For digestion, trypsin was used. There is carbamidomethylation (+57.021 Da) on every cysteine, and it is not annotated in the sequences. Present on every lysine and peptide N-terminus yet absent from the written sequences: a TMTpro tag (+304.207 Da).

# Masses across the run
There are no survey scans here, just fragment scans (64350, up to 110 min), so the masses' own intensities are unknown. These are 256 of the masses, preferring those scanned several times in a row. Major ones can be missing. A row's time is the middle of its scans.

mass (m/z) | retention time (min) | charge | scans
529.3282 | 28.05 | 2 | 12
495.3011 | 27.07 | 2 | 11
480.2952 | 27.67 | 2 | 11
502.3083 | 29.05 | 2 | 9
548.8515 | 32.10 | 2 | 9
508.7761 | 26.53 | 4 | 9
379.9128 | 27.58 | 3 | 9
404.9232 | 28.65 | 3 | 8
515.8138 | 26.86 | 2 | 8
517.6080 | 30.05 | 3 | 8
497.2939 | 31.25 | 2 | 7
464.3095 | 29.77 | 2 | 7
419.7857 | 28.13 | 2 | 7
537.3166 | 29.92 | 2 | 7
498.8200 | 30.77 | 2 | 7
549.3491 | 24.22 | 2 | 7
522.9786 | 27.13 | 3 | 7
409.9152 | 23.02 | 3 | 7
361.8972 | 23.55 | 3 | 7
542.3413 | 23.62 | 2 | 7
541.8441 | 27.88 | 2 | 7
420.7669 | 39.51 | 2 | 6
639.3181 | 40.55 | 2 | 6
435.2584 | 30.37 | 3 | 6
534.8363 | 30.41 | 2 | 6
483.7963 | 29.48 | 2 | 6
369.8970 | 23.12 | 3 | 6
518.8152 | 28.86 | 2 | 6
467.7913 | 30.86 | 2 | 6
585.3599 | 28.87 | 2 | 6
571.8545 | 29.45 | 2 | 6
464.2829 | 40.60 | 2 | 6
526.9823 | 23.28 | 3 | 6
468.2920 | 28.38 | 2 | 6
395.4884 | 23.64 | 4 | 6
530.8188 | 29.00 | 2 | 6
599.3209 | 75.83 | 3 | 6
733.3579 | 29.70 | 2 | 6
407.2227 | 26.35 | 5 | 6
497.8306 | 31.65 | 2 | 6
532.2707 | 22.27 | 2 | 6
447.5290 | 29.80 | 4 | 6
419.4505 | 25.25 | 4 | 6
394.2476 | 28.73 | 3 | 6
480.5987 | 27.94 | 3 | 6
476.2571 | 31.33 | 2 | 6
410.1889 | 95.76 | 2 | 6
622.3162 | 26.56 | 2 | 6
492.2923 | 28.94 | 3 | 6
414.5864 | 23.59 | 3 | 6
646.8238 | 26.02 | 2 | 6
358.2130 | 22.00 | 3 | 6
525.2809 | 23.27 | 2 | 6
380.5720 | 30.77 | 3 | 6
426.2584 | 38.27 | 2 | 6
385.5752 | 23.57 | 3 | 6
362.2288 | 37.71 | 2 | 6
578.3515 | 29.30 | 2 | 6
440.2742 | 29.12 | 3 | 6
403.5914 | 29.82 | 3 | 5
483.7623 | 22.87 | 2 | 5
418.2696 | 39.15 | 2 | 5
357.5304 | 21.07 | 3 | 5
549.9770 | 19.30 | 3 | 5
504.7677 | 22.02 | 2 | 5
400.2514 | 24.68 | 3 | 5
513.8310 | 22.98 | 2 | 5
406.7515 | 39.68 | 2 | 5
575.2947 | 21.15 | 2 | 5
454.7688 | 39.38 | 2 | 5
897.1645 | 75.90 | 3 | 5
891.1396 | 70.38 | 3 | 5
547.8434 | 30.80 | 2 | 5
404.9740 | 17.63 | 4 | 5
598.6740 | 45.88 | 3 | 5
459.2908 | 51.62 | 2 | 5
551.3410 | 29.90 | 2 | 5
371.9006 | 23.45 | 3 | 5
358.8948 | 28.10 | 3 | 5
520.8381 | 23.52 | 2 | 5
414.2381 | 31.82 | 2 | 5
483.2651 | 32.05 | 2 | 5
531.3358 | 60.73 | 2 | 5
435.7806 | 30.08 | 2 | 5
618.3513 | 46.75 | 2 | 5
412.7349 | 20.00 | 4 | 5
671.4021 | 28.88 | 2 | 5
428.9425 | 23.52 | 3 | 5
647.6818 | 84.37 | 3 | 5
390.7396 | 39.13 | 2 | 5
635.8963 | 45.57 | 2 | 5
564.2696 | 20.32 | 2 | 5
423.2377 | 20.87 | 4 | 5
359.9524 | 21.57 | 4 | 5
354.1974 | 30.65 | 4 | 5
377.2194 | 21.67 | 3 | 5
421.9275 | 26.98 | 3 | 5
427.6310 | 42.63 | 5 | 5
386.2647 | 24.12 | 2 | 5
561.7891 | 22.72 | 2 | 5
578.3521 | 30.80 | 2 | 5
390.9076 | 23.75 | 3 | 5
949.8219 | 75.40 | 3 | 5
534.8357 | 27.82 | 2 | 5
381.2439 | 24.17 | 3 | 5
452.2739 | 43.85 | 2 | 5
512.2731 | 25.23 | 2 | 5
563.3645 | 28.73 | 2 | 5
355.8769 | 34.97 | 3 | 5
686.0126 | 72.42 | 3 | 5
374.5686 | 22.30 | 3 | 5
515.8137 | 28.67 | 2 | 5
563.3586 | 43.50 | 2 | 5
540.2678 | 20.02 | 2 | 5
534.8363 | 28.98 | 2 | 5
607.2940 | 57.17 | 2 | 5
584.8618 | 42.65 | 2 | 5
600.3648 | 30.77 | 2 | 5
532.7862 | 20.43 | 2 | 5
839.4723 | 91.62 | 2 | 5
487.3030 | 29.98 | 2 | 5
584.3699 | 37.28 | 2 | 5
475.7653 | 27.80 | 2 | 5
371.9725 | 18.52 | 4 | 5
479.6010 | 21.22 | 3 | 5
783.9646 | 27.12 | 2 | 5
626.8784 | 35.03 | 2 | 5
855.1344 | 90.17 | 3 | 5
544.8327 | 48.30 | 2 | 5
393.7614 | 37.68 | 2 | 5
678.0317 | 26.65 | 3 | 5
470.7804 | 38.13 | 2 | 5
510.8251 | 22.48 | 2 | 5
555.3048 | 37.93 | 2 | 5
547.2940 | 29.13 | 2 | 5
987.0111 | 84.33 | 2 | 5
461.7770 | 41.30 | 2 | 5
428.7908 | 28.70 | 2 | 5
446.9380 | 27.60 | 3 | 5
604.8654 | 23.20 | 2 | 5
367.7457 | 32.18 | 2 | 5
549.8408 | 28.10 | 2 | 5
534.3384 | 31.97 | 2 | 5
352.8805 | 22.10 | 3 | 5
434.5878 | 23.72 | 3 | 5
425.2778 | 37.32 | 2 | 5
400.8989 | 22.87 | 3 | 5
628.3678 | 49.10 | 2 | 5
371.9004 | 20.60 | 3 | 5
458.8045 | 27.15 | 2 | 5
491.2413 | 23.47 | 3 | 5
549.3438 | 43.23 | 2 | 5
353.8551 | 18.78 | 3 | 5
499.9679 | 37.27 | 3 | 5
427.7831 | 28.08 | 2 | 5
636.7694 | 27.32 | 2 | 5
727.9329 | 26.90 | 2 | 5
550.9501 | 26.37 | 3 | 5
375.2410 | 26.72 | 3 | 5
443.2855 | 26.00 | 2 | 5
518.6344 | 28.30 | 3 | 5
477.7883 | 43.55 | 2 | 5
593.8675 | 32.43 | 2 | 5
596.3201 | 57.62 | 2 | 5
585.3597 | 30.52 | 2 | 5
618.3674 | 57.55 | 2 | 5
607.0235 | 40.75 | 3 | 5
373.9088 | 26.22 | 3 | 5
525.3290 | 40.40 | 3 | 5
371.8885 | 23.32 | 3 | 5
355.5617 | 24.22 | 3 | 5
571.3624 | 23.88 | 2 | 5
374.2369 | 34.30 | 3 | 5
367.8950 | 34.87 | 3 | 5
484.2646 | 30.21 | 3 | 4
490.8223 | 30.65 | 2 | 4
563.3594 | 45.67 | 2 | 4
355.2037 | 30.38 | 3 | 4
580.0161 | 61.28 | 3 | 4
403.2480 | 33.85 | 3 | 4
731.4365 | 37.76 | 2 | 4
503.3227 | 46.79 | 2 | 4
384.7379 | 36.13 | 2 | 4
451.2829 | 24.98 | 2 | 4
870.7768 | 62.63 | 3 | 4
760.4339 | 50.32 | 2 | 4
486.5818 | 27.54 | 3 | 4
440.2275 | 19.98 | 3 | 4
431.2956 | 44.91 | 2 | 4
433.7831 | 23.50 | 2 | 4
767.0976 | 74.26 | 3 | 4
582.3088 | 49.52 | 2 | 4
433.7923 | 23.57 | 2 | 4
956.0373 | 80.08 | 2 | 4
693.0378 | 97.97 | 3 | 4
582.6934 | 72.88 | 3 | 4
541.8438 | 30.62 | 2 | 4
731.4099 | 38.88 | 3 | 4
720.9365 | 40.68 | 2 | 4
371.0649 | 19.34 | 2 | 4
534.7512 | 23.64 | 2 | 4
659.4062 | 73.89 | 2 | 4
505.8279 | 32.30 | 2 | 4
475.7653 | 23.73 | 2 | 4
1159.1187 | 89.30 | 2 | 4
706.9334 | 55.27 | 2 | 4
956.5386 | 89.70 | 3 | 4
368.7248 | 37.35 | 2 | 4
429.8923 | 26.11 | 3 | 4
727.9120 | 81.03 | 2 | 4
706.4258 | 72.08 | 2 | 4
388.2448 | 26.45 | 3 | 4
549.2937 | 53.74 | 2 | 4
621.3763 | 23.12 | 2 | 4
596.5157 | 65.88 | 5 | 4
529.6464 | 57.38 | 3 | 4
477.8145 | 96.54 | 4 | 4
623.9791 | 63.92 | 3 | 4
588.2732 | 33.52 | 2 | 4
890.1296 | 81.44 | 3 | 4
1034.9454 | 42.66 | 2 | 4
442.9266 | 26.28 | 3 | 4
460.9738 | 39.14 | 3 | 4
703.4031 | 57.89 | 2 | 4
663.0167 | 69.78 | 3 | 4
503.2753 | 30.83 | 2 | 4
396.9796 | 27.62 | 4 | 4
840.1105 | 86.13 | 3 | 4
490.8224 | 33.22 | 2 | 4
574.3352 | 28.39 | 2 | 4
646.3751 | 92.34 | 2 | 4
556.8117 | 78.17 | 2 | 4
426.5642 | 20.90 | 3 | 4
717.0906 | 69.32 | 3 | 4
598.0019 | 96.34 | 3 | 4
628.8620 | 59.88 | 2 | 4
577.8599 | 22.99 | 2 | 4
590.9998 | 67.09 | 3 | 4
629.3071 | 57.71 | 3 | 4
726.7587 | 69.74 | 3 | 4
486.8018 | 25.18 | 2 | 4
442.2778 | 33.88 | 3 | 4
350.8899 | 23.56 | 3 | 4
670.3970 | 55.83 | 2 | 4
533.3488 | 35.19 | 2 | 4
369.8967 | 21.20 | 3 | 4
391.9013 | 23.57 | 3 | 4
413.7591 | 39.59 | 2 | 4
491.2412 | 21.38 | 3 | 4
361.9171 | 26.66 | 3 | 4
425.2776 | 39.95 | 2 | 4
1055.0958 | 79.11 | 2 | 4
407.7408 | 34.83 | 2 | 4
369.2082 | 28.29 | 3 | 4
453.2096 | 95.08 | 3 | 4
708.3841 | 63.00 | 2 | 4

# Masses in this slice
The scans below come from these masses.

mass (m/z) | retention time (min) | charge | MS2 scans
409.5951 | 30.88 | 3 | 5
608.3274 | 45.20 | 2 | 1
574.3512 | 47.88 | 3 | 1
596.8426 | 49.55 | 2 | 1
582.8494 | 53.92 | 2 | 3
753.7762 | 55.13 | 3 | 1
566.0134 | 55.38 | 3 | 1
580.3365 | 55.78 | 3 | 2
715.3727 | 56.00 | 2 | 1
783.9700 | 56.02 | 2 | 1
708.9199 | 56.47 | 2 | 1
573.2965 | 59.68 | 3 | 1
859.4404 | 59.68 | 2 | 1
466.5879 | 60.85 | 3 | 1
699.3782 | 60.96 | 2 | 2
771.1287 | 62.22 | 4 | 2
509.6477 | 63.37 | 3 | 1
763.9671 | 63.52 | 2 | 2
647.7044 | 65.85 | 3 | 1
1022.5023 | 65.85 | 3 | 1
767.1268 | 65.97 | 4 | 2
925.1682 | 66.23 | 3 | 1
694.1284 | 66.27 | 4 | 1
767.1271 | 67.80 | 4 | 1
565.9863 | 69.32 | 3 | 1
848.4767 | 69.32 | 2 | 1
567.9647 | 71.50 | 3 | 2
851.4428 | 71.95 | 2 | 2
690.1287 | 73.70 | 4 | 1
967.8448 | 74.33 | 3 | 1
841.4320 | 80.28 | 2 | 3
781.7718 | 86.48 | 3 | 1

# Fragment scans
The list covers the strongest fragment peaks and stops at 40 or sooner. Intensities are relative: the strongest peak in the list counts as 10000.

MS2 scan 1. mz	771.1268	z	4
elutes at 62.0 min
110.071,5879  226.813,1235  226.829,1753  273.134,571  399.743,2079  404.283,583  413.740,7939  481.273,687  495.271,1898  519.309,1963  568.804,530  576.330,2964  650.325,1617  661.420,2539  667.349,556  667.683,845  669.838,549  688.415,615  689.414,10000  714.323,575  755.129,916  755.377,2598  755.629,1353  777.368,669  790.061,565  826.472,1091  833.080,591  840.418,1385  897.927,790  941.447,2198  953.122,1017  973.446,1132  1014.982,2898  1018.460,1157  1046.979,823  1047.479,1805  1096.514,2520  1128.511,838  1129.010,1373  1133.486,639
Peptide: VDGLHYFSDNKDVD[-18.0106]GDQTYM[+15.9949]R
Probability correct: 25%
Alternatives: VDGLHYFSDNKD[-18.0106]VDGDQTYM[+15.9949]R 25%; VDGLHYFSDNKDVDGD[-18.0106]QTYM[+15.9949]R 25%; VDGLHYFSD[-18.0106]NKDVDGDQTYM[+15.9949]R 5%
Ions assigned for the leading candidate: 110.071 is Imm-H | 404.283 is b1 | 413.740 is b5 2+ | 495.271 is b6 2+ | 519.309 is b2 | 568.804 is b7 2+ | 576.330 is b3 | 650.325 is y5-CH4SO | 661.420 is a4 | 667.349 is b12 3+ | 667.683 is b12 3+ iso1 | 669.838 is b9 2+ | 689.414 is b4 | 714.323 is y5 | 755.129 is precursor-CH4SO 4+ | 755.377 is precursor-CH4SO 4+ iso1 | 755.629 is precursor-CH4SO 4+ iso2 | 790.061 is b16 3+ | 826.472 is b5 | 941.447 is y14-CH4SO 2+ | 973.446 is y14 2+ | 1014.982 is y15-CH4SO 2+ | 1018.460 is y9-CH4SO | 1046.979 is y15 2+ | 1047.479 is y15 2+ iso1 | 1096.514 is y16-CH4SO 2+ | 1128.511 is y16 2+ | 1129.010 is y16 2+ iso1 | 1133.486 is y10-CH4SO

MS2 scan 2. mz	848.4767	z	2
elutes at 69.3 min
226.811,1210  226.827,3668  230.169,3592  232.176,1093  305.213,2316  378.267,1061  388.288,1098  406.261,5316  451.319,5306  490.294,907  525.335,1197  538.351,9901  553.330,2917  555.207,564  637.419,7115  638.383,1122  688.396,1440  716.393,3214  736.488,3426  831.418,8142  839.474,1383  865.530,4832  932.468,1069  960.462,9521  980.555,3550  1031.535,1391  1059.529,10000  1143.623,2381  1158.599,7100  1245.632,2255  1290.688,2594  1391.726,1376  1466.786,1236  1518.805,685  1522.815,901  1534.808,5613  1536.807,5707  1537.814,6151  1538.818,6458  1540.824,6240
Peptide: TFYDEVVSK
Probability correct: 99%
Ions assigned: 305.213 is tag ion | 378.267 is a1 | 406.261 is b1 | 451.319 is y1 | 525.335 is a2 | 538.351 is y2 | 553.330 is b2 | 555.207 is int. FYDE | 637.419 is y3 | 688.396 is a3 | 716.393 is b3 | 736.488 is y4 | 831.418 is b4 | 839.474 is precursor-H2O 2+ | 865.530 is y5 | 932.468 is a5 | 960.462 is b5 | 980.555 is y6 | 1031.535 is a6 | 1059.529 is b6 | 1143.623 is y7 | 1158.599 is b7 | 1245.632 is b8 | 1290.688 is y8

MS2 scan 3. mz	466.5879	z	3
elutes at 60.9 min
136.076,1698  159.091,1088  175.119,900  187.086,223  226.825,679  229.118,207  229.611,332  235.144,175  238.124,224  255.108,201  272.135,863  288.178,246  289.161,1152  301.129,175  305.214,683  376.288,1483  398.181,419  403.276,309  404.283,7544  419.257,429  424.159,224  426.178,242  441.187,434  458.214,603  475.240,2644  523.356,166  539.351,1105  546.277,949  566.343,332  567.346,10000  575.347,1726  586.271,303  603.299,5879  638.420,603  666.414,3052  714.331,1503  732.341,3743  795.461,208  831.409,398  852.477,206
Peptide: VYVEGAWNR
Probability correct: 99%
Ions assigned: 136.076 is Imm-Y | 159.091 is Imm-W | 175.119 is y1 | 229.118 is int. VE | 229.611 is y3-NH3 2+ | 238.124 is y3 2+ | 272.135 is y2-NH3 | 289.161 is y2 | 301.129 is int. WN | 305.214 is tag ion | 376.288 is a1 | 404.283 is b1 | 458.214 is y3-NH3 | 475.240 is y3 | 539.351 is a2 | 546.277 is y4 | 567.346 is b2 | 586.271 is y5-NH3 | 603.299 is y5 | 638.420 is a3 | 666.414 is b3 | 714.331 is y6-H2O | 732.341 is y6 | 795.461 is b4 | 831.409 is y7 | 852.477 is b5

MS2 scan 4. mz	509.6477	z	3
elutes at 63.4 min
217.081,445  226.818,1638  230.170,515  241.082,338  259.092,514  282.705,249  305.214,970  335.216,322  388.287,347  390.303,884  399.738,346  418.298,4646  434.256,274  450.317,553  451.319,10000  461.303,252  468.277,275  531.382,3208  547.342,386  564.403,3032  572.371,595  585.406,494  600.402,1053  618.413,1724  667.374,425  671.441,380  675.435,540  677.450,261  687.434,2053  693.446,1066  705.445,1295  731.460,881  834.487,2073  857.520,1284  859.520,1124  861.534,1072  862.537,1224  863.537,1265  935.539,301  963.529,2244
Peptide: IISSEEIK
Probability correct: 99%
Ions assigned: 217.081 is int. SE | 241.082 is int. EE-H2O | 259.092 is int. EE | 282.705 is y2 2+ | 305.214 is tag ion | 390.303 is a1 | 418.298 is b1 | 451.319 is y1 | 531.382 is b2 | 564.403 is y2 | 600.402 is b3-H2O | 618.413 is b3 | 675.435 is y3-H2O | 677.450 is a4 | 687.434 is b4-H2O | 693.446 is y3 | 705.445 is b4 | 834.487 is b5 | 935.539 is a6 | 963.529 is b6

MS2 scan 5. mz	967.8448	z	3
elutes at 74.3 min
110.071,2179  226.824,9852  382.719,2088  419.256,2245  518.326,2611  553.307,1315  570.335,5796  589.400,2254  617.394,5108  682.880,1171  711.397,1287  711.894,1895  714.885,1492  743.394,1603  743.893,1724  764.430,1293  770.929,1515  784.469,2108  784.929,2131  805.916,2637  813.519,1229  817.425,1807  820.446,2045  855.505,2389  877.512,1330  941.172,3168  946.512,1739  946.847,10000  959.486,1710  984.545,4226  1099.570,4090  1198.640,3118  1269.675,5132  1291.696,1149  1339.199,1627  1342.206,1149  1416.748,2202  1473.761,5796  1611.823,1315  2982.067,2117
Peptide: NVVM[+15.9949]ITAQNHGFAVDEATLPANLR
Probability correct: 99%
Ions assigned: 110.071 is Imm-H | 419.256 is b1 | 518.326 is b2 | 553.307 is y5-NH3 | 570.335 is y5 | 589.400 is a3 | 617.394 is b3 | 714.885 is b10 2+ | 743.394 is b11 2+ | 743.893 is b11 2+ iso1 | 764.430 is b4 | 784.469 is y7 | 805.916 is y15 2+ | 813.519 is b5-CH4SO | 855.505 is y8 | 877.512 is b5 | 946.512 is precursor-CH4SO 3+ | 959.486 is b15 2+ | 984.545 is y9 | 1099.570 is y10 | 1198.640 is y11 | 1269.675 is y12 | 1291.696 is b9 | 1416.748 is y13 | 1473.761 is y14

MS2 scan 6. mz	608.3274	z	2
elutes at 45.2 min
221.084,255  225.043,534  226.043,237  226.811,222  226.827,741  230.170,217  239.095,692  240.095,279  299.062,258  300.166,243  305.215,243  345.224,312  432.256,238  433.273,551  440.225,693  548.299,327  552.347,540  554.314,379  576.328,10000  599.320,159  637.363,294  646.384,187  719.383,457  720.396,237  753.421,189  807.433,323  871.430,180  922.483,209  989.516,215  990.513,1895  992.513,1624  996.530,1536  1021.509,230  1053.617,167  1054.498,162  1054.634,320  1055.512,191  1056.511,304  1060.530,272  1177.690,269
Peptide: QFGM[+15.9949]SIGR
Probability correct: 90%
Ions assigned: 305.215 is tag ion | 345.224 is y3 | 432.256 is y4 | 433.273 is b1 | 552.347 is a2 | 576.328 is precursor-CH4SO 2+ | 599.320 is precursor-H2O 2+ | 637.363 is b3 | 719.383 is y7-CH4SO | 720.396 is b4-CH4SO | 807.433 is b5-CH4SO | 871.430 is b5

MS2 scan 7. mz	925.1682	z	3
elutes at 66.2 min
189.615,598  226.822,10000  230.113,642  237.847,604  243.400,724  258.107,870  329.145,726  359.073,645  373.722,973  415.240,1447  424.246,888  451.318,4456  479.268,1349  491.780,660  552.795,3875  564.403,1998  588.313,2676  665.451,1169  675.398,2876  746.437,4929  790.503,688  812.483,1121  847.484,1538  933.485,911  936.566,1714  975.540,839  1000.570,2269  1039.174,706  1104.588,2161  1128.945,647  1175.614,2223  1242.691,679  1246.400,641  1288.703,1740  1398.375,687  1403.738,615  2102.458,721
Peptide: AEGLATQEALNQSGVSTM[+15.9949]TLK
Probability correct: 99%
Ions assigned: 230.113 is int. TQ | 258.107 is int. QE | 329.145 is int. QEA | 451.318 is y1 | 491.780 is y6-H2O 2+ | 564.403 is y2 | 665.451 is y3 | 675.398 is b4 | 746.437 is b5 | 812.483 is y4 | 847.484 is b6 | 936.566 is y6-CH4SO | 975.540 is b7 | 1000.570 is y6 | 1104.588 is b8 | 1175.614 is b9 | 1288.703 is b10

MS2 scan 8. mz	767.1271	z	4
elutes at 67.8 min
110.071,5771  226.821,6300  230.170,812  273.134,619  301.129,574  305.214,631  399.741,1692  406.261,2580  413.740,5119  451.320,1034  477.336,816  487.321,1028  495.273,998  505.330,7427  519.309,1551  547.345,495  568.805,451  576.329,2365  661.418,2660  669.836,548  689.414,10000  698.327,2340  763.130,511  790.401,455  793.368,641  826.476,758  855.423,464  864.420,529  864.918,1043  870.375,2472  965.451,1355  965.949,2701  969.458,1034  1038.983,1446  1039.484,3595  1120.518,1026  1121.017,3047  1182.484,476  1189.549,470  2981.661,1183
Peptide: VDGLHYFSDNKD[-18.0106]VDGDQTYMR
Probability correct: 20%
Alternatives: VDGLHYFSDNKDVD[-18.0106]GDQTYMR 20%
Ions assigned for the leading candidate: 110.071 is Imm-H | 273.134 is int. HY-CO | 301.129 is int. HY | 305.214 is tag ion | 413.740 is b5 2+ | 495.273 is b6 2+ | 519.309 is b2 | 568.805 is b7 2+ | 576.329 is b3 | 661.418 is a4 | 669.836 is b9 2+ | 689.414 is b4 | 698.327 is y5 | 826.476 is b5 | 855.423 is y12-H2O 2+ | 864.420 is y12 2+ | 864.918 is y12 2+ iso1 | 870.375 is y7 | 965.451 is y14 2+ | 965.949 is y14 2+ iso1 | 1038.983 is y15 2+ | 1120.518 is y16 2+

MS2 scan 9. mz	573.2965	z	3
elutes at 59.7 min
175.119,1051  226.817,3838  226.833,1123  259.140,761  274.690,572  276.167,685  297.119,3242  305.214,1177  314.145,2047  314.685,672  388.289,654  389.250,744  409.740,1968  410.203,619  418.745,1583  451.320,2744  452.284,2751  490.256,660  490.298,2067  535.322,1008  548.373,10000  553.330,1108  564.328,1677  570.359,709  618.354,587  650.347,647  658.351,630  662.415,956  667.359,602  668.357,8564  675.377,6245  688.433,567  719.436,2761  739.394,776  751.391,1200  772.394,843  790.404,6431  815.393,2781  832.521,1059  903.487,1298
Peptide: FTDM[+15.9949]IDGQTITR
Probability correct: 99%
Ions assigned: 175.119 is y1 | 259.140 is y2-NH3 | 276.167 is y2 | 305.214 is tag ion | 389.250 is y3 | 452.284 is b1 | 490.298 is y4 | 535.322 is b2-H2O | 553.330 is b2 | 618.354 is y5 | 650.347 is b3-H2O | 658.351 is y6-NH3 | 668.357 is b3 | 675.377 is y6 | 751.391 is b4-CH4SO | 772.394 is y7-H2O | 790.404 is y7 | 815.393 is b4 | 903.487 is y8

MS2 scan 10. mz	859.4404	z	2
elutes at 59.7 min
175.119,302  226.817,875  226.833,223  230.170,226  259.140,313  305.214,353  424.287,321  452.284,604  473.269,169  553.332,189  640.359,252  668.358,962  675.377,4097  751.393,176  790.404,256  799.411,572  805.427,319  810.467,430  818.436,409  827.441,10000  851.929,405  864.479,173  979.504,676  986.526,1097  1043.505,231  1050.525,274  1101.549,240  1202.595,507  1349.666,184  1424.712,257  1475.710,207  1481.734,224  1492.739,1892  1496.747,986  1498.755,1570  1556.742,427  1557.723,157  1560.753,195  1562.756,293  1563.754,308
The same neutral mass as scan 9, in a different charge state and at about the same time. The peaks in common include that scan's b1, b2, b3, y1, y6 and y7.
Peptide: FTDM[+15.9949]IDGQTITR
Probability correct: 99%
Ions assigned: 175.119 is y1 | 259.140 is y2-NH3 | 305.214 is tag ion | 424.287 is a1 | 452.284 is b1 | 473.269 is y4-NH3 | 553.332 is b2 | 640.359 is a3 | 668.358 is b3 | 675.377 is y6 | 751.393 is b4-CH4SO | 790.404 is y7 | 827.441 is precursor-CH4SO 2+ | 864.479 is b5-CH4SO | 979.504 is b6-CH4SO | 986.526 is y9-CH4SO | 1043.505 is b6 | 1050.525 is y9 | 1101.549 is y10-CH4SO | 1202.595 is y11-CH4SO | 1424.712 is b10-H2O

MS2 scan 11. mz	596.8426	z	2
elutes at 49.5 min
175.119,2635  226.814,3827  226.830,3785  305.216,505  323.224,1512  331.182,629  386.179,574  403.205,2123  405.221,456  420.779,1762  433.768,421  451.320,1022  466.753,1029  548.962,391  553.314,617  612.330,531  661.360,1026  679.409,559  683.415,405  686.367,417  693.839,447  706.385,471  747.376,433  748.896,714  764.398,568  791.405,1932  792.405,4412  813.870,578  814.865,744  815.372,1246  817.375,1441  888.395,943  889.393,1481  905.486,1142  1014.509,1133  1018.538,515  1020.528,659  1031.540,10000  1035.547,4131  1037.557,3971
Peptide: GQNGMLLR
Probability correct: 75%
Ions assigned: 175.119 is y1 | 305.216 is tag ion | 661.360 is b4 | 686.367 is y6-NH3 | 792.405 is b5 | 905.486 is b6

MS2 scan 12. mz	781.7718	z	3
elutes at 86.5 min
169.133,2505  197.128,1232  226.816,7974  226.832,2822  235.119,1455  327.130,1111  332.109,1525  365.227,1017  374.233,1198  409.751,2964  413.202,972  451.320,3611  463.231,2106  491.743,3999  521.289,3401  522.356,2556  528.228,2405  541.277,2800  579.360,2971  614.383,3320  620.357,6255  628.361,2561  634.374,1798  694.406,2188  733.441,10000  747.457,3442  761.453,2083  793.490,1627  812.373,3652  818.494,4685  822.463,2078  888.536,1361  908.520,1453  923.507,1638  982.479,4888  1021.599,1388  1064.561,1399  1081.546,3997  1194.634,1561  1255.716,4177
Peptide: YDDNIGVIILTGAGDKA
Probability correct: 99%
Ions assigned: 522.356 is y2 | 620.357 is y3-NH3 | 694.406 is y4 | 812.373 is b4 | 822.463 is y6 | 923.507 is y7 | 982.479 is b6 | 1081.546 is b7 | 1194.634 is b8

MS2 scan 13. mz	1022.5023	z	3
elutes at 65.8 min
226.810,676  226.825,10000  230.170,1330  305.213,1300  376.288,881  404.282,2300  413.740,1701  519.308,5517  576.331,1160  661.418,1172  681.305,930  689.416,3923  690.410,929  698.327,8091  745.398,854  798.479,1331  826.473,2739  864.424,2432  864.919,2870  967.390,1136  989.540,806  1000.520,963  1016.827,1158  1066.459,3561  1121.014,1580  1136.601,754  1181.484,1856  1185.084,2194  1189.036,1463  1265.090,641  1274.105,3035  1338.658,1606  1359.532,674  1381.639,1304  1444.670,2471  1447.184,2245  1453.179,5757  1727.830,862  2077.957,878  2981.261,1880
Peptide: VDGLHYFSDNKDVD[-18.0106]GDQTYMR
Probability correct: 45%
Alternatives: VDGLHYFSDNKDVDGD[-18.0106]QTYMR 45%
Ions assigned for the leading candidate: 305.213 is tag ion | 376.288 is a1 | 404.282 is b1 | 413.740 is b5 2+ | 519.308 is b2 | 576.331 is b3 | 661.418 is a4 | 681.305 is y5-NH3 | 689.416 is b4 | 698.327 is y5 | 798.479 is a5 | 826.473 is b5 | 864.424 is y12 2+ | 864.919 is y12 2+ iso1 | 967.390 is y8 | 989.540 is b6 | 1000.520 is b12 2+ | 1016.827 is precursor-NH3 3+ | 1066.459 is y9 | 1136.601 is b7 | 1181.484 is y10 | 1189.036 is y17 2+ | 1265.090 is y19-H2O 2+ | 1274.105 is y19 2+ | 1338.658 is b9 | 1727.830 is y12

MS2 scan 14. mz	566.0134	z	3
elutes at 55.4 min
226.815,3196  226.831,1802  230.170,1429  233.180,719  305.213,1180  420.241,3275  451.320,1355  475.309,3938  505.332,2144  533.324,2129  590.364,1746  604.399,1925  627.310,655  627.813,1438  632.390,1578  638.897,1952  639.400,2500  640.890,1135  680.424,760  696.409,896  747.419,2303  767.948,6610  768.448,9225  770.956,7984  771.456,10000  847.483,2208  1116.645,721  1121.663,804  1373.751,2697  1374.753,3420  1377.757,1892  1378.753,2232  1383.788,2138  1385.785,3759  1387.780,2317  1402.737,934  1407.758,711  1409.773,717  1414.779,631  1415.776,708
Peptide: DLVDKTQLR
Probability correct: 99%
Ions assigned: 305.213 is tag ion | 420.241 is b1 | 475.309 is y5 2+ | 505.332 is a2 | 533.324 is b2 | 590.364 is b5 2+ | 604.399 is a3 | 632.390 is b3 | 638.897 is y8 2+ | 639.400 is y8 2+ iso1 | 640.890 is b6 2+ | 696.409 is b7-NH3 2+ | 747.419 is b4

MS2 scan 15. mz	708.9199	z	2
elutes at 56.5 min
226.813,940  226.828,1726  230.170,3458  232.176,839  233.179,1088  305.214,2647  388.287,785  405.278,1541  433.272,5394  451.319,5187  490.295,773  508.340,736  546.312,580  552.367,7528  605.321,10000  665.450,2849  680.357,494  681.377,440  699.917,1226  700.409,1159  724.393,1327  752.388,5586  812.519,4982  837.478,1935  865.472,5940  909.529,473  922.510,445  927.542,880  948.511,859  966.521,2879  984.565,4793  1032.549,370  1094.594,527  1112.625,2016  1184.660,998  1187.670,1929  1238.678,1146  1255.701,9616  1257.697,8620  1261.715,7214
Peptide: QGDFITK
Probability correct: 99%
Ions assigned: 305.214 is tag ion | 405.278 is a1 | 433.272 is b1 | 451.319 is y1 | 490.295 is b2 | 552.367 is y2 | 605.321 is b3 | 665.450 is y3 | 699.917 is precursor-H2O 2+ | 700.409 is precursor-NH3 2+ | 724.393 is a4 | 752.388 is b4 | 812.519 is y4 | 837.478 is a5 | 865.472 is b5 | 909.529 is y5-H2O | 927.542 is y5 | 948.511 is b6-H2O | 966.521 is b6 | 984.565 is y6

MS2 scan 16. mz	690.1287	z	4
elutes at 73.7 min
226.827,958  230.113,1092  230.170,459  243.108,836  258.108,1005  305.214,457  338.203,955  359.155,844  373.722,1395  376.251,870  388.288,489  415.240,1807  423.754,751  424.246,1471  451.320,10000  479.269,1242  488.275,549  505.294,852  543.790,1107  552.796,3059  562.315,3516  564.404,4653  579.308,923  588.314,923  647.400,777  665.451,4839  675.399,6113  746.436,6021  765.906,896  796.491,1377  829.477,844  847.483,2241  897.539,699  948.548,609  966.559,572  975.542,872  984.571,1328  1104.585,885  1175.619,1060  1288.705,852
Against scan 7, the neutral mass is about 16.00 Da lighter. The peaks in common include that scan's b6, b7, b8, b9, b10, y1, y2 and y3. Moved by the same mass: scan 7's y4 to 796.491, y6 to 984.571.
Peptide: AEGLATQEALNQSGVSTMTLK
Probability correct: 99%
Ions assigned: 230.113 is int. TQ | 243.108 is int. NQ | 258.108 is int. QE | 305.214 is tag ion | 359.155 is int. TQE | 376.251 is b1 | 451.320 is y1 | 505.294 is b2 | 562.315 is b3 | 564.404 is y2 | 647.400 is a4 | 665.451 is y3 | 675.399 is b4 | 746.436 is b5 | 796.491 is y4 | 829.477 is b6-H2O | 847.483 is b6 | 897.539 is y5 | 966.559 is y6-H2O | 975.542 is b7 | 984.571 is y6 | 1104.585 is b8 | 1175.619 is b9 | 1288.705 is b10

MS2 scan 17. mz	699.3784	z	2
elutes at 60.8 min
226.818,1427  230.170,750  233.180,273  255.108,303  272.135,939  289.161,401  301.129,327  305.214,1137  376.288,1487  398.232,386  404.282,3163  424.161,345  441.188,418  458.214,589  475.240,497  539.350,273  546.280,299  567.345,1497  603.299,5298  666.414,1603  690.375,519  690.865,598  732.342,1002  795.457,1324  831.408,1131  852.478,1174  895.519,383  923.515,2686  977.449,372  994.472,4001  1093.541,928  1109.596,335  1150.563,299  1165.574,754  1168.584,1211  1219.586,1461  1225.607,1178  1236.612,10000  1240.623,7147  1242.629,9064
Same neutral mass as scan 3, at another charge and at about the same time. Shared peaks include that scan's b4, b5, y2, y3, y4, y5, y6 and y7.
Peptide: VYVEGAWNR
Probability correct: 99%
Ions assigned: 272.135 is y2-NH3 | 289.161 is y2 | 301.129 is int. WN | 305.214 is tag ion | 376.288 is a1 | 404.282 is b1 | 458.214 is y3-NH3 | 475.240 is y3 | 539.350 is a2 | 546.280 is y4 | 567.345 is b2 | 603.299 is y5 | 666.414 is b3 | 690.375 is precursor-H2O 2+ | 690.865 is precursor-NH3 2+ | 732.342 is y6 | 795.457 is b4 | 831.408 is y7 | 852.478 is b5 | 895.519 is a6 | 923.515 is b6 | 977.449 is y8-NH3 | 994.472 is y8 | 1109.596 is b7

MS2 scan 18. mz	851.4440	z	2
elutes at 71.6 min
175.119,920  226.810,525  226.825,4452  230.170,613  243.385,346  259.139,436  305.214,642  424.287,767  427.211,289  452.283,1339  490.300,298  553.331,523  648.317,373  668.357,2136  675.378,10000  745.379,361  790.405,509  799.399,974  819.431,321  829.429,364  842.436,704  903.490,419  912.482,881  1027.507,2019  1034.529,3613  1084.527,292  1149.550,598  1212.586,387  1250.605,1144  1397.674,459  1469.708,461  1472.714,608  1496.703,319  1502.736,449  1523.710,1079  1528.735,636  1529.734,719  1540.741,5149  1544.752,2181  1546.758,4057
Relative to scan 10, the neutral mass is about 15.99 Da lighter. Shared peaks include that scan's b1, b2, b3, y1, y6 and y7. Shifted by that mass: that scan's b6 to 1027.507, y9 to 1034.529.
Peptide: FTDMIDGQTITR
Probability correct: 99%
Ions assigned: 175.119 is y1 | 259.139 is y2-NH3 | 305.214 is tag ion | 424.287 is a1 | 452.283 is b1 | 490.300 is y4 | 553.331 is b2 | 668.357 is b3 | 675.378 is y6 | 790.405 is y7 | 799.399 is b4 | 842.436 is precursor-H2O 2+ | 903.490 is y8 | 912.482 is b5 | 1027.507 is b6 | 1034.529 is y9 | 1084.527 is b7 | 1149.550 is y10 | 1212.586 is b8 | 1250.605 is y11

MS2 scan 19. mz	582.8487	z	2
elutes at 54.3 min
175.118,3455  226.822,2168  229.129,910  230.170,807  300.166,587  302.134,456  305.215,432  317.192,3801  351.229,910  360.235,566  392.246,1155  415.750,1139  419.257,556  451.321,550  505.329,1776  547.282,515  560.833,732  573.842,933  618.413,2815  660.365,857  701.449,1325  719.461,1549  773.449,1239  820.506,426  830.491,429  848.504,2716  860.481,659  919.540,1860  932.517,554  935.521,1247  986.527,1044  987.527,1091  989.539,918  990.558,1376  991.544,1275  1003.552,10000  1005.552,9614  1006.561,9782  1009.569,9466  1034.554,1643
Peptide: SLLTEAAR
Probability correct: 99%
Ions assigned: 175.118 is y1 | 229.129 is y2-NH3 | 300.166 is y3-NH3 | 302.134 is int. TEA | 305.215 is tag ion | 317.192 is y3 | 392.246 is b1 | 505.329 is b2 | 547.282 is y5 | 573.842 is precursor-H2O 2+ | 618.413 is b3 | 660.365 is y6 | 701.449 is b4-H2O | 719.461 is b4 | 773.449 is y7 | 820.506 is a5 | 830.491 is b5-H2O | 848.504 is b5 | 919.540 is b6

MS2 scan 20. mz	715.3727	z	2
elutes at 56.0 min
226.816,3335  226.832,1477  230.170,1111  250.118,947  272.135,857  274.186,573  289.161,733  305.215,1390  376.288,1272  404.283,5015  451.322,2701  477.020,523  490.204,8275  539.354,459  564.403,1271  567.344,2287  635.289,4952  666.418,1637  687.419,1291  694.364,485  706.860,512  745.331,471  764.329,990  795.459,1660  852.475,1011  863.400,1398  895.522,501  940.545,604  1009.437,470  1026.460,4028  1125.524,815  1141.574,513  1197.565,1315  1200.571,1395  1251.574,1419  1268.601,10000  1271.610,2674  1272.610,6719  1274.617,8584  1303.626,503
Against scan 17, this peptide measures about 31.99 Da heavier. The peaks in common include scan 17's b1, b2, b3, b4, b5 and y2. Moved by the same mass: that scan's b7 to 1141.574, y5 to 635.289, y6 to 764.329, y7 to 863.400, y8 to 1026.460.
Peptide: VYVEGAW[+31.9898]NR
Probability correct: 90%
Ions assigned: 272.135 is y2-NH3 | 289.161 is y2 | 305.215 is tag ion | 376.288 is a1 | 404.283 is b1 | 490.204 is y3-NH3 | 539.354 is a2 | 567.344 is b2 | 635.289 is y5 | 666.418 is b3 | 706.860 is precursor-NH3 2+ | 764.329 is y6 | 795.459 is b4 | 852.475 is b5 | 863.400 is y7 | 1009.437 is y8-NH3 | 1026.460 is y8 | 1141.574 is b7

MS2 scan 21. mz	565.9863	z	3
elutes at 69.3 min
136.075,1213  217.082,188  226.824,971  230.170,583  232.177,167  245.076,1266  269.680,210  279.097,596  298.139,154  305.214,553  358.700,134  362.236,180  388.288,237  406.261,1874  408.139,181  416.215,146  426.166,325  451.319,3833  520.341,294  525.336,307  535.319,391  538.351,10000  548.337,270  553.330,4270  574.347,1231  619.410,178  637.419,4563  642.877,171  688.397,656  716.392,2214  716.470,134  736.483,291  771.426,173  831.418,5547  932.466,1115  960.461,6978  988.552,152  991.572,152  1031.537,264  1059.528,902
Same neutral mass as scan 2, at another charge and at about the same time. Recurring here: scan 2's b3, b4, b5, b6, y1, y2, y3 and y4.
Peptide: TFYDEVVSK
Probability correct: 99%
Ions assigned: 136.075 is Imm-Y | 217.082 is int. DE-CO | 245.076 is int. DE | 269.680 is y2 2+ | 279.097 is int. YD | 305.214 is tag ion | 406.261 is b1 | 408.139 is int. YDE | 426.166 is int. FYD | 451.319 is y1 | 520.341 is y2-H2O | 525.336 is a2 | 535.319 is b2-H2O | 538.351 is y2 | 553.330 is b2 | 619.410 is y3-H2O | 637.419 is y3 | 688.397 is a3 | 716.392 is b3 | 736.483 is y4 | 831.418 is b4 | 932.466 is a5 | 960.461 is b5 | 1031.537 is a6 | 1059.528 is b6

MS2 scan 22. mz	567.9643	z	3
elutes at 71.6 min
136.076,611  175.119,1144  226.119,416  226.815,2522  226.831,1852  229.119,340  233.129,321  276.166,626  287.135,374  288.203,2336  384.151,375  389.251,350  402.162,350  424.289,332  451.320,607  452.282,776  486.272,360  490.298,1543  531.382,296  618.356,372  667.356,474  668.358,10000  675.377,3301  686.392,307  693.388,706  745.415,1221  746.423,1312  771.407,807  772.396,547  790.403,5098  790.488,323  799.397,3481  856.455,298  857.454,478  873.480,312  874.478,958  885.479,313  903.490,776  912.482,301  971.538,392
The same neutral mass as scan 18, in a different charge state and at about the same time. The peaks in common include that scan's b3, b4, b5, y1, y4, y6, y7 and y8.
Peptide: FTDMIDGQTITR
Probability correct: 99%
Ions assigned: 175.119 is y1 | 229.119 is int. ID | 276.166 is y2 | 287.135 is int. GQT | 389.251 is y3 | 402.162 is int. DGQT | 424.289 is a1 | 452.282 is b1 | 490.298 is y4 | 618.356 is y5 | 668.358 is b3 | 675.377 is y6 | 771.407 is a4 | 772.396 is y7-H2O | 790.403 is y7 | 799.397 is b4 | 885.479 is y8-H2O | 903.490 is y8 | 912.482 is b5

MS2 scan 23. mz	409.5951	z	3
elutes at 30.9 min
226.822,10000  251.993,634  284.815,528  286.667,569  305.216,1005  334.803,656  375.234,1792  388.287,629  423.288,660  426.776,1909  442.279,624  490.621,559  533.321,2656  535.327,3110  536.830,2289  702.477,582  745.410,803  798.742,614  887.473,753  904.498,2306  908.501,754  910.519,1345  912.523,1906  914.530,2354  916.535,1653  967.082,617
Peptide: no reliable match

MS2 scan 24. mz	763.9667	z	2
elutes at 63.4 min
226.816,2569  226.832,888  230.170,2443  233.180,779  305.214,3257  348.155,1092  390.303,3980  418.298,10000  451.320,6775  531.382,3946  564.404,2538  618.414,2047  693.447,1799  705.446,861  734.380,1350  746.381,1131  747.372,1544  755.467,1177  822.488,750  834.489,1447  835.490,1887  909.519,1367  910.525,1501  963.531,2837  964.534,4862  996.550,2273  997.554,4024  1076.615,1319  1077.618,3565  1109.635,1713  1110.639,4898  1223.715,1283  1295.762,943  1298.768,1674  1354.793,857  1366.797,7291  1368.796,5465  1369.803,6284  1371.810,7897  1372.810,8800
Same neutral mass as scan 4, in a different charge state and at about the same time. Shared peaks include that scan's b2, b3, b4, b5, b6, y1, y2 and y3.
Peptide: IISSEEIK
Probability correct: 99%
Ions assigned: 305.214 is tag ion | 390.303 is a1 | 418.298 is b1 | 451.320 is y1 | 531.382 is b2 | 564.404 is y2 | 618.414 is b3 | 693.447 is y3 | 705.446 is b4 | 822.488 is y4 | 834.489 is b5 | 909.519 is y5 | 910.525 is y5 iso1 | 963.531 is b6 | 996.550 is y6 | 1076.615 is b7 | 1109.635 is y7

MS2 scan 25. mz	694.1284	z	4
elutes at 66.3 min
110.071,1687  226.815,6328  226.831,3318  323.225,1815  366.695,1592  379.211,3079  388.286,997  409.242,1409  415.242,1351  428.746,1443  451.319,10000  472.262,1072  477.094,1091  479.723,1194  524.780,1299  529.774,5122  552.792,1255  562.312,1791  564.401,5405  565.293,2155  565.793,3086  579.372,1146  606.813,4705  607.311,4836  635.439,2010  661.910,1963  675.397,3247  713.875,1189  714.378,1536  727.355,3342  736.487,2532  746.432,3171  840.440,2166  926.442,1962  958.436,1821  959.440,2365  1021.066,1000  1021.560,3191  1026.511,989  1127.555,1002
The same neutral mass as scan 7, at another charge and at about the same time. The peaks in common include scan 7's b4, b5, y1 and y2.
Peptide: AEGLATQEALNQSGVSTM[+15.9949]TLK
Probability correct: 90%
Ions assigned: 451.319 is y1 | 562.312 is b3 | 564.401 is y2 | 675.397 is b4 | 746.432 is b5

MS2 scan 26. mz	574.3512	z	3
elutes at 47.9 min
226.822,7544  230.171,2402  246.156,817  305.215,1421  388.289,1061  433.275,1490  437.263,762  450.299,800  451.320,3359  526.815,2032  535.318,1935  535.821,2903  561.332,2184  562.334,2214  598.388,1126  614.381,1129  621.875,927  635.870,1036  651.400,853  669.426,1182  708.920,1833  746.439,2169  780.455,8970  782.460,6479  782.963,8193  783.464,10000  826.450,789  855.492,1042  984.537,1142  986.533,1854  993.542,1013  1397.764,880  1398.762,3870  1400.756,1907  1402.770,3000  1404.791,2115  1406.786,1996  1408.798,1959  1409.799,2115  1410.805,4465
Peptide: KEGEAFK
Probability correct: 99%
Ions assigned: 305.215 is tag ion | 451.320 is y1 | 526.815 is b4 2+ | 562.334 is b5 2+ | 598.388 is y2 | 635.870 is b6 2+ | 669.426 is y3 | 780.455 is y4-H2O | 855.492 is y5 | 984.537 is y6

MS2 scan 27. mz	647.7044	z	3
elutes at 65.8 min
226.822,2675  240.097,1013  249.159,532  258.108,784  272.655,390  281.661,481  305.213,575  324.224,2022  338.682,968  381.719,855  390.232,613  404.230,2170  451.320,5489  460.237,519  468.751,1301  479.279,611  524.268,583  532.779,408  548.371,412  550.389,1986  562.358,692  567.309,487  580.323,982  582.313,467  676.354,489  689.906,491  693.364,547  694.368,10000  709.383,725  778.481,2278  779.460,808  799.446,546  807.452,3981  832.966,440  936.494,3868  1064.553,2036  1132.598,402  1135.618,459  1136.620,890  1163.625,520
Peptide: SSTNIEQVMPVK
Probability correct: 99%
Ions assigned: 240.097 is int. EQ-H2O | 258.108 is int. EQ | 305.213 is tag ion | 324.224 is y3 2+ | 451.320 is y1 | 479.279 is b2 | 550.389 is y2 | 580.323 is b3 | 676.354 is b4-H2O | 694.368 is b4 | 778.481 is y4 | 779.460 is a5 | 807.452 is b5 | 936.494 is b6 | 1064.553 is b7 | 1163.625 is b8

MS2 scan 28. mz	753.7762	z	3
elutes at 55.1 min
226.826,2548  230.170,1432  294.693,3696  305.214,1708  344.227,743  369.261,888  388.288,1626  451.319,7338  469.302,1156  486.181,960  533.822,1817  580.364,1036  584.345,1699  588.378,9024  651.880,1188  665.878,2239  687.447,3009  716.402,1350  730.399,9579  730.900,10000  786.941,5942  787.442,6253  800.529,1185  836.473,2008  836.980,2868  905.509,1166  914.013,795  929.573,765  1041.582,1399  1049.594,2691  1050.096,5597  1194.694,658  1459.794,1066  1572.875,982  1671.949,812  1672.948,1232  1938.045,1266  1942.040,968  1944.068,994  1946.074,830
Peptide: KAEETYELVHK
Probability correct: 99%
Ions assigned: 294.693 is y2 2+ | 305.214 is tag ion | 344.227 is y3 2+ | 369.261 is b1 2+ | 451.319 is y1 | 469.302 is b3 2+ | 533.822 is b4 2+ | 584.345 is b5 2+ | 588.378 is y2 | 665.878 is b6 2+ | 687.447 is y3 | 730.399 is b7 2+ | 730.900 is b7 2+ iso1 | 786.941 is b8 2+ | 787.442 is b8 2+ iso1 | 800.529 is y4 | 836.473 is b9 2+ | 836.980 is b9 2+ iso1 | 929.573 is y5 | 1459.794 is b7 | 1572.875 is b8 | 1671.949 is b9 | 1672.948 is b9 iso1

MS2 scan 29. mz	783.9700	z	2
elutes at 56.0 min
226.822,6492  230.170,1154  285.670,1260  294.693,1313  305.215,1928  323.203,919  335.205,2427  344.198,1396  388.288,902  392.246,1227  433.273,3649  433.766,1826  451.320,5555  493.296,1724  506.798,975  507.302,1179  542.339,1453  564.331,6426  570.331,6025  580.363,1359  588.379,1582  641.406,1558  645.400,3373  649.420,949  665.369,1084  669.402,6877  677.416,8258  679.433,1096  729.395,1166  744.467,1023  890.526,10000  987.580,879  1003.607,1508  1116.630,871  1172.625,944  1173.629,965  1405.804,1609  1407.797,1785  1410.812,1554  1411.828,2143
Peptide: STALPNVQ[+0.9840]K
Probability correct: 99%
Ions assigned: 305.215 is tag ion | 392.246 is b1 | 451.320 is y1 | 493.296 is b2 | 564.331 is b3 | 580.363 is y2 | 649.420 is a4 | 677.416 is b4 | 679.433 is y3 | 890.526 is y5 | 987.580 is b7 | 1003.607 is y6 | 1116.630 is b8

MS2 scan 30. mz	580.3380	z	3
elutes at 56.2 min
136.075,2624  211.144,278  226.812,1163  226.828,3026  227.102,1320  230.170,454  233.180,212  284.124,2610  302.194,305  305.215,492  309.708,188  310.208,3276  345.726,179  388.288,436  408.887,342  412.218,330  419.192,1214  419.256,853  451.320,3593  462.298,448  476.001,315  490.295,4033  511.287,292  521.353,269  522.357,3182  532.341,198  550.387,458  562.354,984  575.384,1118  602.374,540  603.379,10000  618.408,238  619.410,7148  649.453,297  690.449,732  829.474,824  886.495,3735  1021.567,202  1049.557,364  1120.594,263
Peptide: NALPEGYAPAK
Probability correct: 99%
Ions assigned: 136.075 is Imm-Y | 211.144 is int. LP | 227.102 is int. PE | 284.124 is int. PEG | 305.215 is tag ion | 310.208 is y3 2+ | 345.726 is y4 2+ | 419.256 is b1 | 451.320 is y1 | 462.298 is a2 | 490.295 is b2 | 511.287 is y7-H2O 2+ | 522.357 is y2 | 575.384 is a3 | 603.379 is b3 | 619.410 is y3 | 690.449 is y4 | 829.474 is b5 | 886.495 is b6 | 1021.567 is y7-H2O | 1049.557 is b7 | 1120.594 is b8

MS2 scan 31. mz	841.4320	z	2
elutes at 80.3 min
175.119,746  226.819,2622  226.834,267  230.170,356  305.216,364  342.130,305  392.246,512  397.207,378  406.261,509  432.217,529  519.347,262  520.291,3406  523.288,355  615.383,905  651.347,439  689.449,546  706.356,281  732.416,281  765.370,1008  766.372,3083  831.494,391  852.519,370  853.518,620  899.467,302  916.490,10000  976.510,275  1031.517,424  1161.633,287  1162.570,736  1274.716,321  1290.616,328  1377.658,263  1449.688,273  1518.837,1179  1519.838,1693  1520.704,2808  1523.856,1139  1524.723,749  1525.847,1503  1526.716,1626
Peptide: SMQDPIADMLTR
Probability correct: 99%
Ions assigned: 175.119 is y1 | 305.216 is tag ion | 392.246 is b1 | 397.207 is int. DPIA | 520.291 is y4 | 523.288 is b2 | 651.347 is b3 | 706.356 is y6 | 766.372 is b4 | 899.467 is y8-NH3 | 916.490 is y8 | 976.510 is b6 | 1031.517 is y9 | 1162.570 is b8 | 1290.616 is y11

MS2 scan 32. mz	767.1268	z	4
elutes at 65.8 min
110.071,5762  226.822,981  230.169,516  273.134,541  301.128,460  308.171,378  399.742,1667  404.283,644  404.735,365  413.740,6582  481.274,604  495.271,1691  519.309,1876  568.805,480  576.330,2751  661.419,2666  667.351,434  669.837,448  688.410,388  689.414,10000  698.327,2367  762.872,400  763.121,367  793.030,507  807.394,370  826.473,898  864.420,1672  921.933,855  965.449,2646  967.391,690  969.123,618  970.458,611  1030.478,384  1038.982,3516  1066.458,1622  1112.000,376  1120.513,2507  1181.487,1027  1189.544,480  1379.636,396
Peptide: VDGLHYFSDNKDVD[-18.0106]GDQTYMR
Probability correct: 45%
Alternatives: VDGLHYFSDNKDVDGD[-18.0106]QTYMR 45%
Ions assigned for the leading candidate: 110.071 is Imm-H | 273.134 is int. HY-CO | 301.128 is int. HY | 308.171 is int. GLH | 404.283 is b1 | 404.735 is b5-H2O 2+ | 413.740 is b5 2+ | 495.271 is b6 2+ | 519.309 is b2 | 568.805 is b7 2+ | 576.330 is b3 | 661.419 is a4 | 667.351 is b12 3+ | 669.837 is b9 2+ | 689.414 is b4 | 698.327 is y5 | 762.872 is precursor-NH3 4+ | 763.121 is precursor-NH3 4+ iso1 | 793.030 is y17 3+ | 807.394 is y11 2+ | 826.473 is b5 | 864.420 is y12 2+ | 921.933 is y13 2+ | 965.449 is y14 2+ | 967.391 is y8 | 1030.478 is y15-NH3 2+ | 1038.982 is y15 2+ | 1066.458 is y9 | 1112.000 is y16-NH3 2+ | 1120.513 is y16 2+ | 1181.487 is y10

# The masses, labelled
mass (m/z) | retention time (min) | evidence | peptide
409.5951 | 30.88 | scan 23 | unassigned
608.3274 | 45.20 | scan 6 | QFGM[+15.9949]SIGR
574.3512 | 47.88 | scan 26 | KEGEAFK
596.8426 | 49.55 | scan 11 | GQNGMLLR (uncertain)
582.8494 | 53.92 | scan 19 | SLLTEAAR
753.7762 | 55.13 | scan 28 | KAEETYELVHK
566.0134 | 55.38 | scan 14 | DLVDKTQLR
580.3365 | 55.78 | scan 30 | NALPEGYAPAK
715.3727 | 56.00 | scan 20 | VYVEGAW[+31.9898]NR
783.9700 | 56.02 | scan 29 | STALPNVQ[+0.9840]K
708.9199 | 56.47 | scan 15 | QGDFITK
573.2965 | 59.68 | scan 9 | FTDM[+15.9949]IDGQTITR
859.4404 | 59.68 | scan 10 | FTDM[+15.9949]IDGQTITR
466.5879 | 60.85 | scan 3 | VYVEGAWNR
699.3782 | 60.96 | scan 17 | VYVEGAWNR
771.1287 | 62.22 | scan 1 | VDGLHYFSDNKDVD[-18.0106]GDQTYM[+15.9949]R (only a guess)
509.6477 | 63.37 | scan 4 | IISSEEIK
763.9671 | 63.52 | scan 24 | IISSEEIK
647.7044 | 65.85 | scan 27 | SSTNIEQVMPVK
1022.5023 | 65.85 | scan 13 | VDGLHYFSDNKDVD[-18.0106]GDQTYMR (site uncertain)
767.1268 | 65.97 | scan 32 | VDGLHYFSDNKDVD[-18.0106]GDQTYMR (site uncertain)
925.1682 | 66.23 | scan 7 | AEGLATQEALNQSGVSTM[+15.9949]TLK
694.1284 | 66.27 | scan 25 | AEGLATQEALNQSGVSTM[+15.9949]TLK
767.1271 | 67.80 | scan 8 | VDGLHYFSDNKD[-18.0106]VDGDQTYMR (only a guess)
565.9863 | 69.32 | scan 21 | TFYDEVVSK
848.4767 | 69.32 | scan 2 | TFYDEVVSK
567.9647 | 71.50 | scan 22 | FTDMIDGQTITR
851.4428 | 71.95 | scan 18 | FTDMIDGQTITR
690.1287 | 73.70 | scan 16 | AEGLATQEALNQSGVSTMTLK
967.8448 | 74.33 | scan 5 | NVVM[+15.9949]ITAQNHGFAVDEATLPANLR
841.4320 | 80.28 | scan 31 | SMQDPIADMLTR
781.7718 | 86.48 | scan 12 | YDDNIGVIILTGAGDKA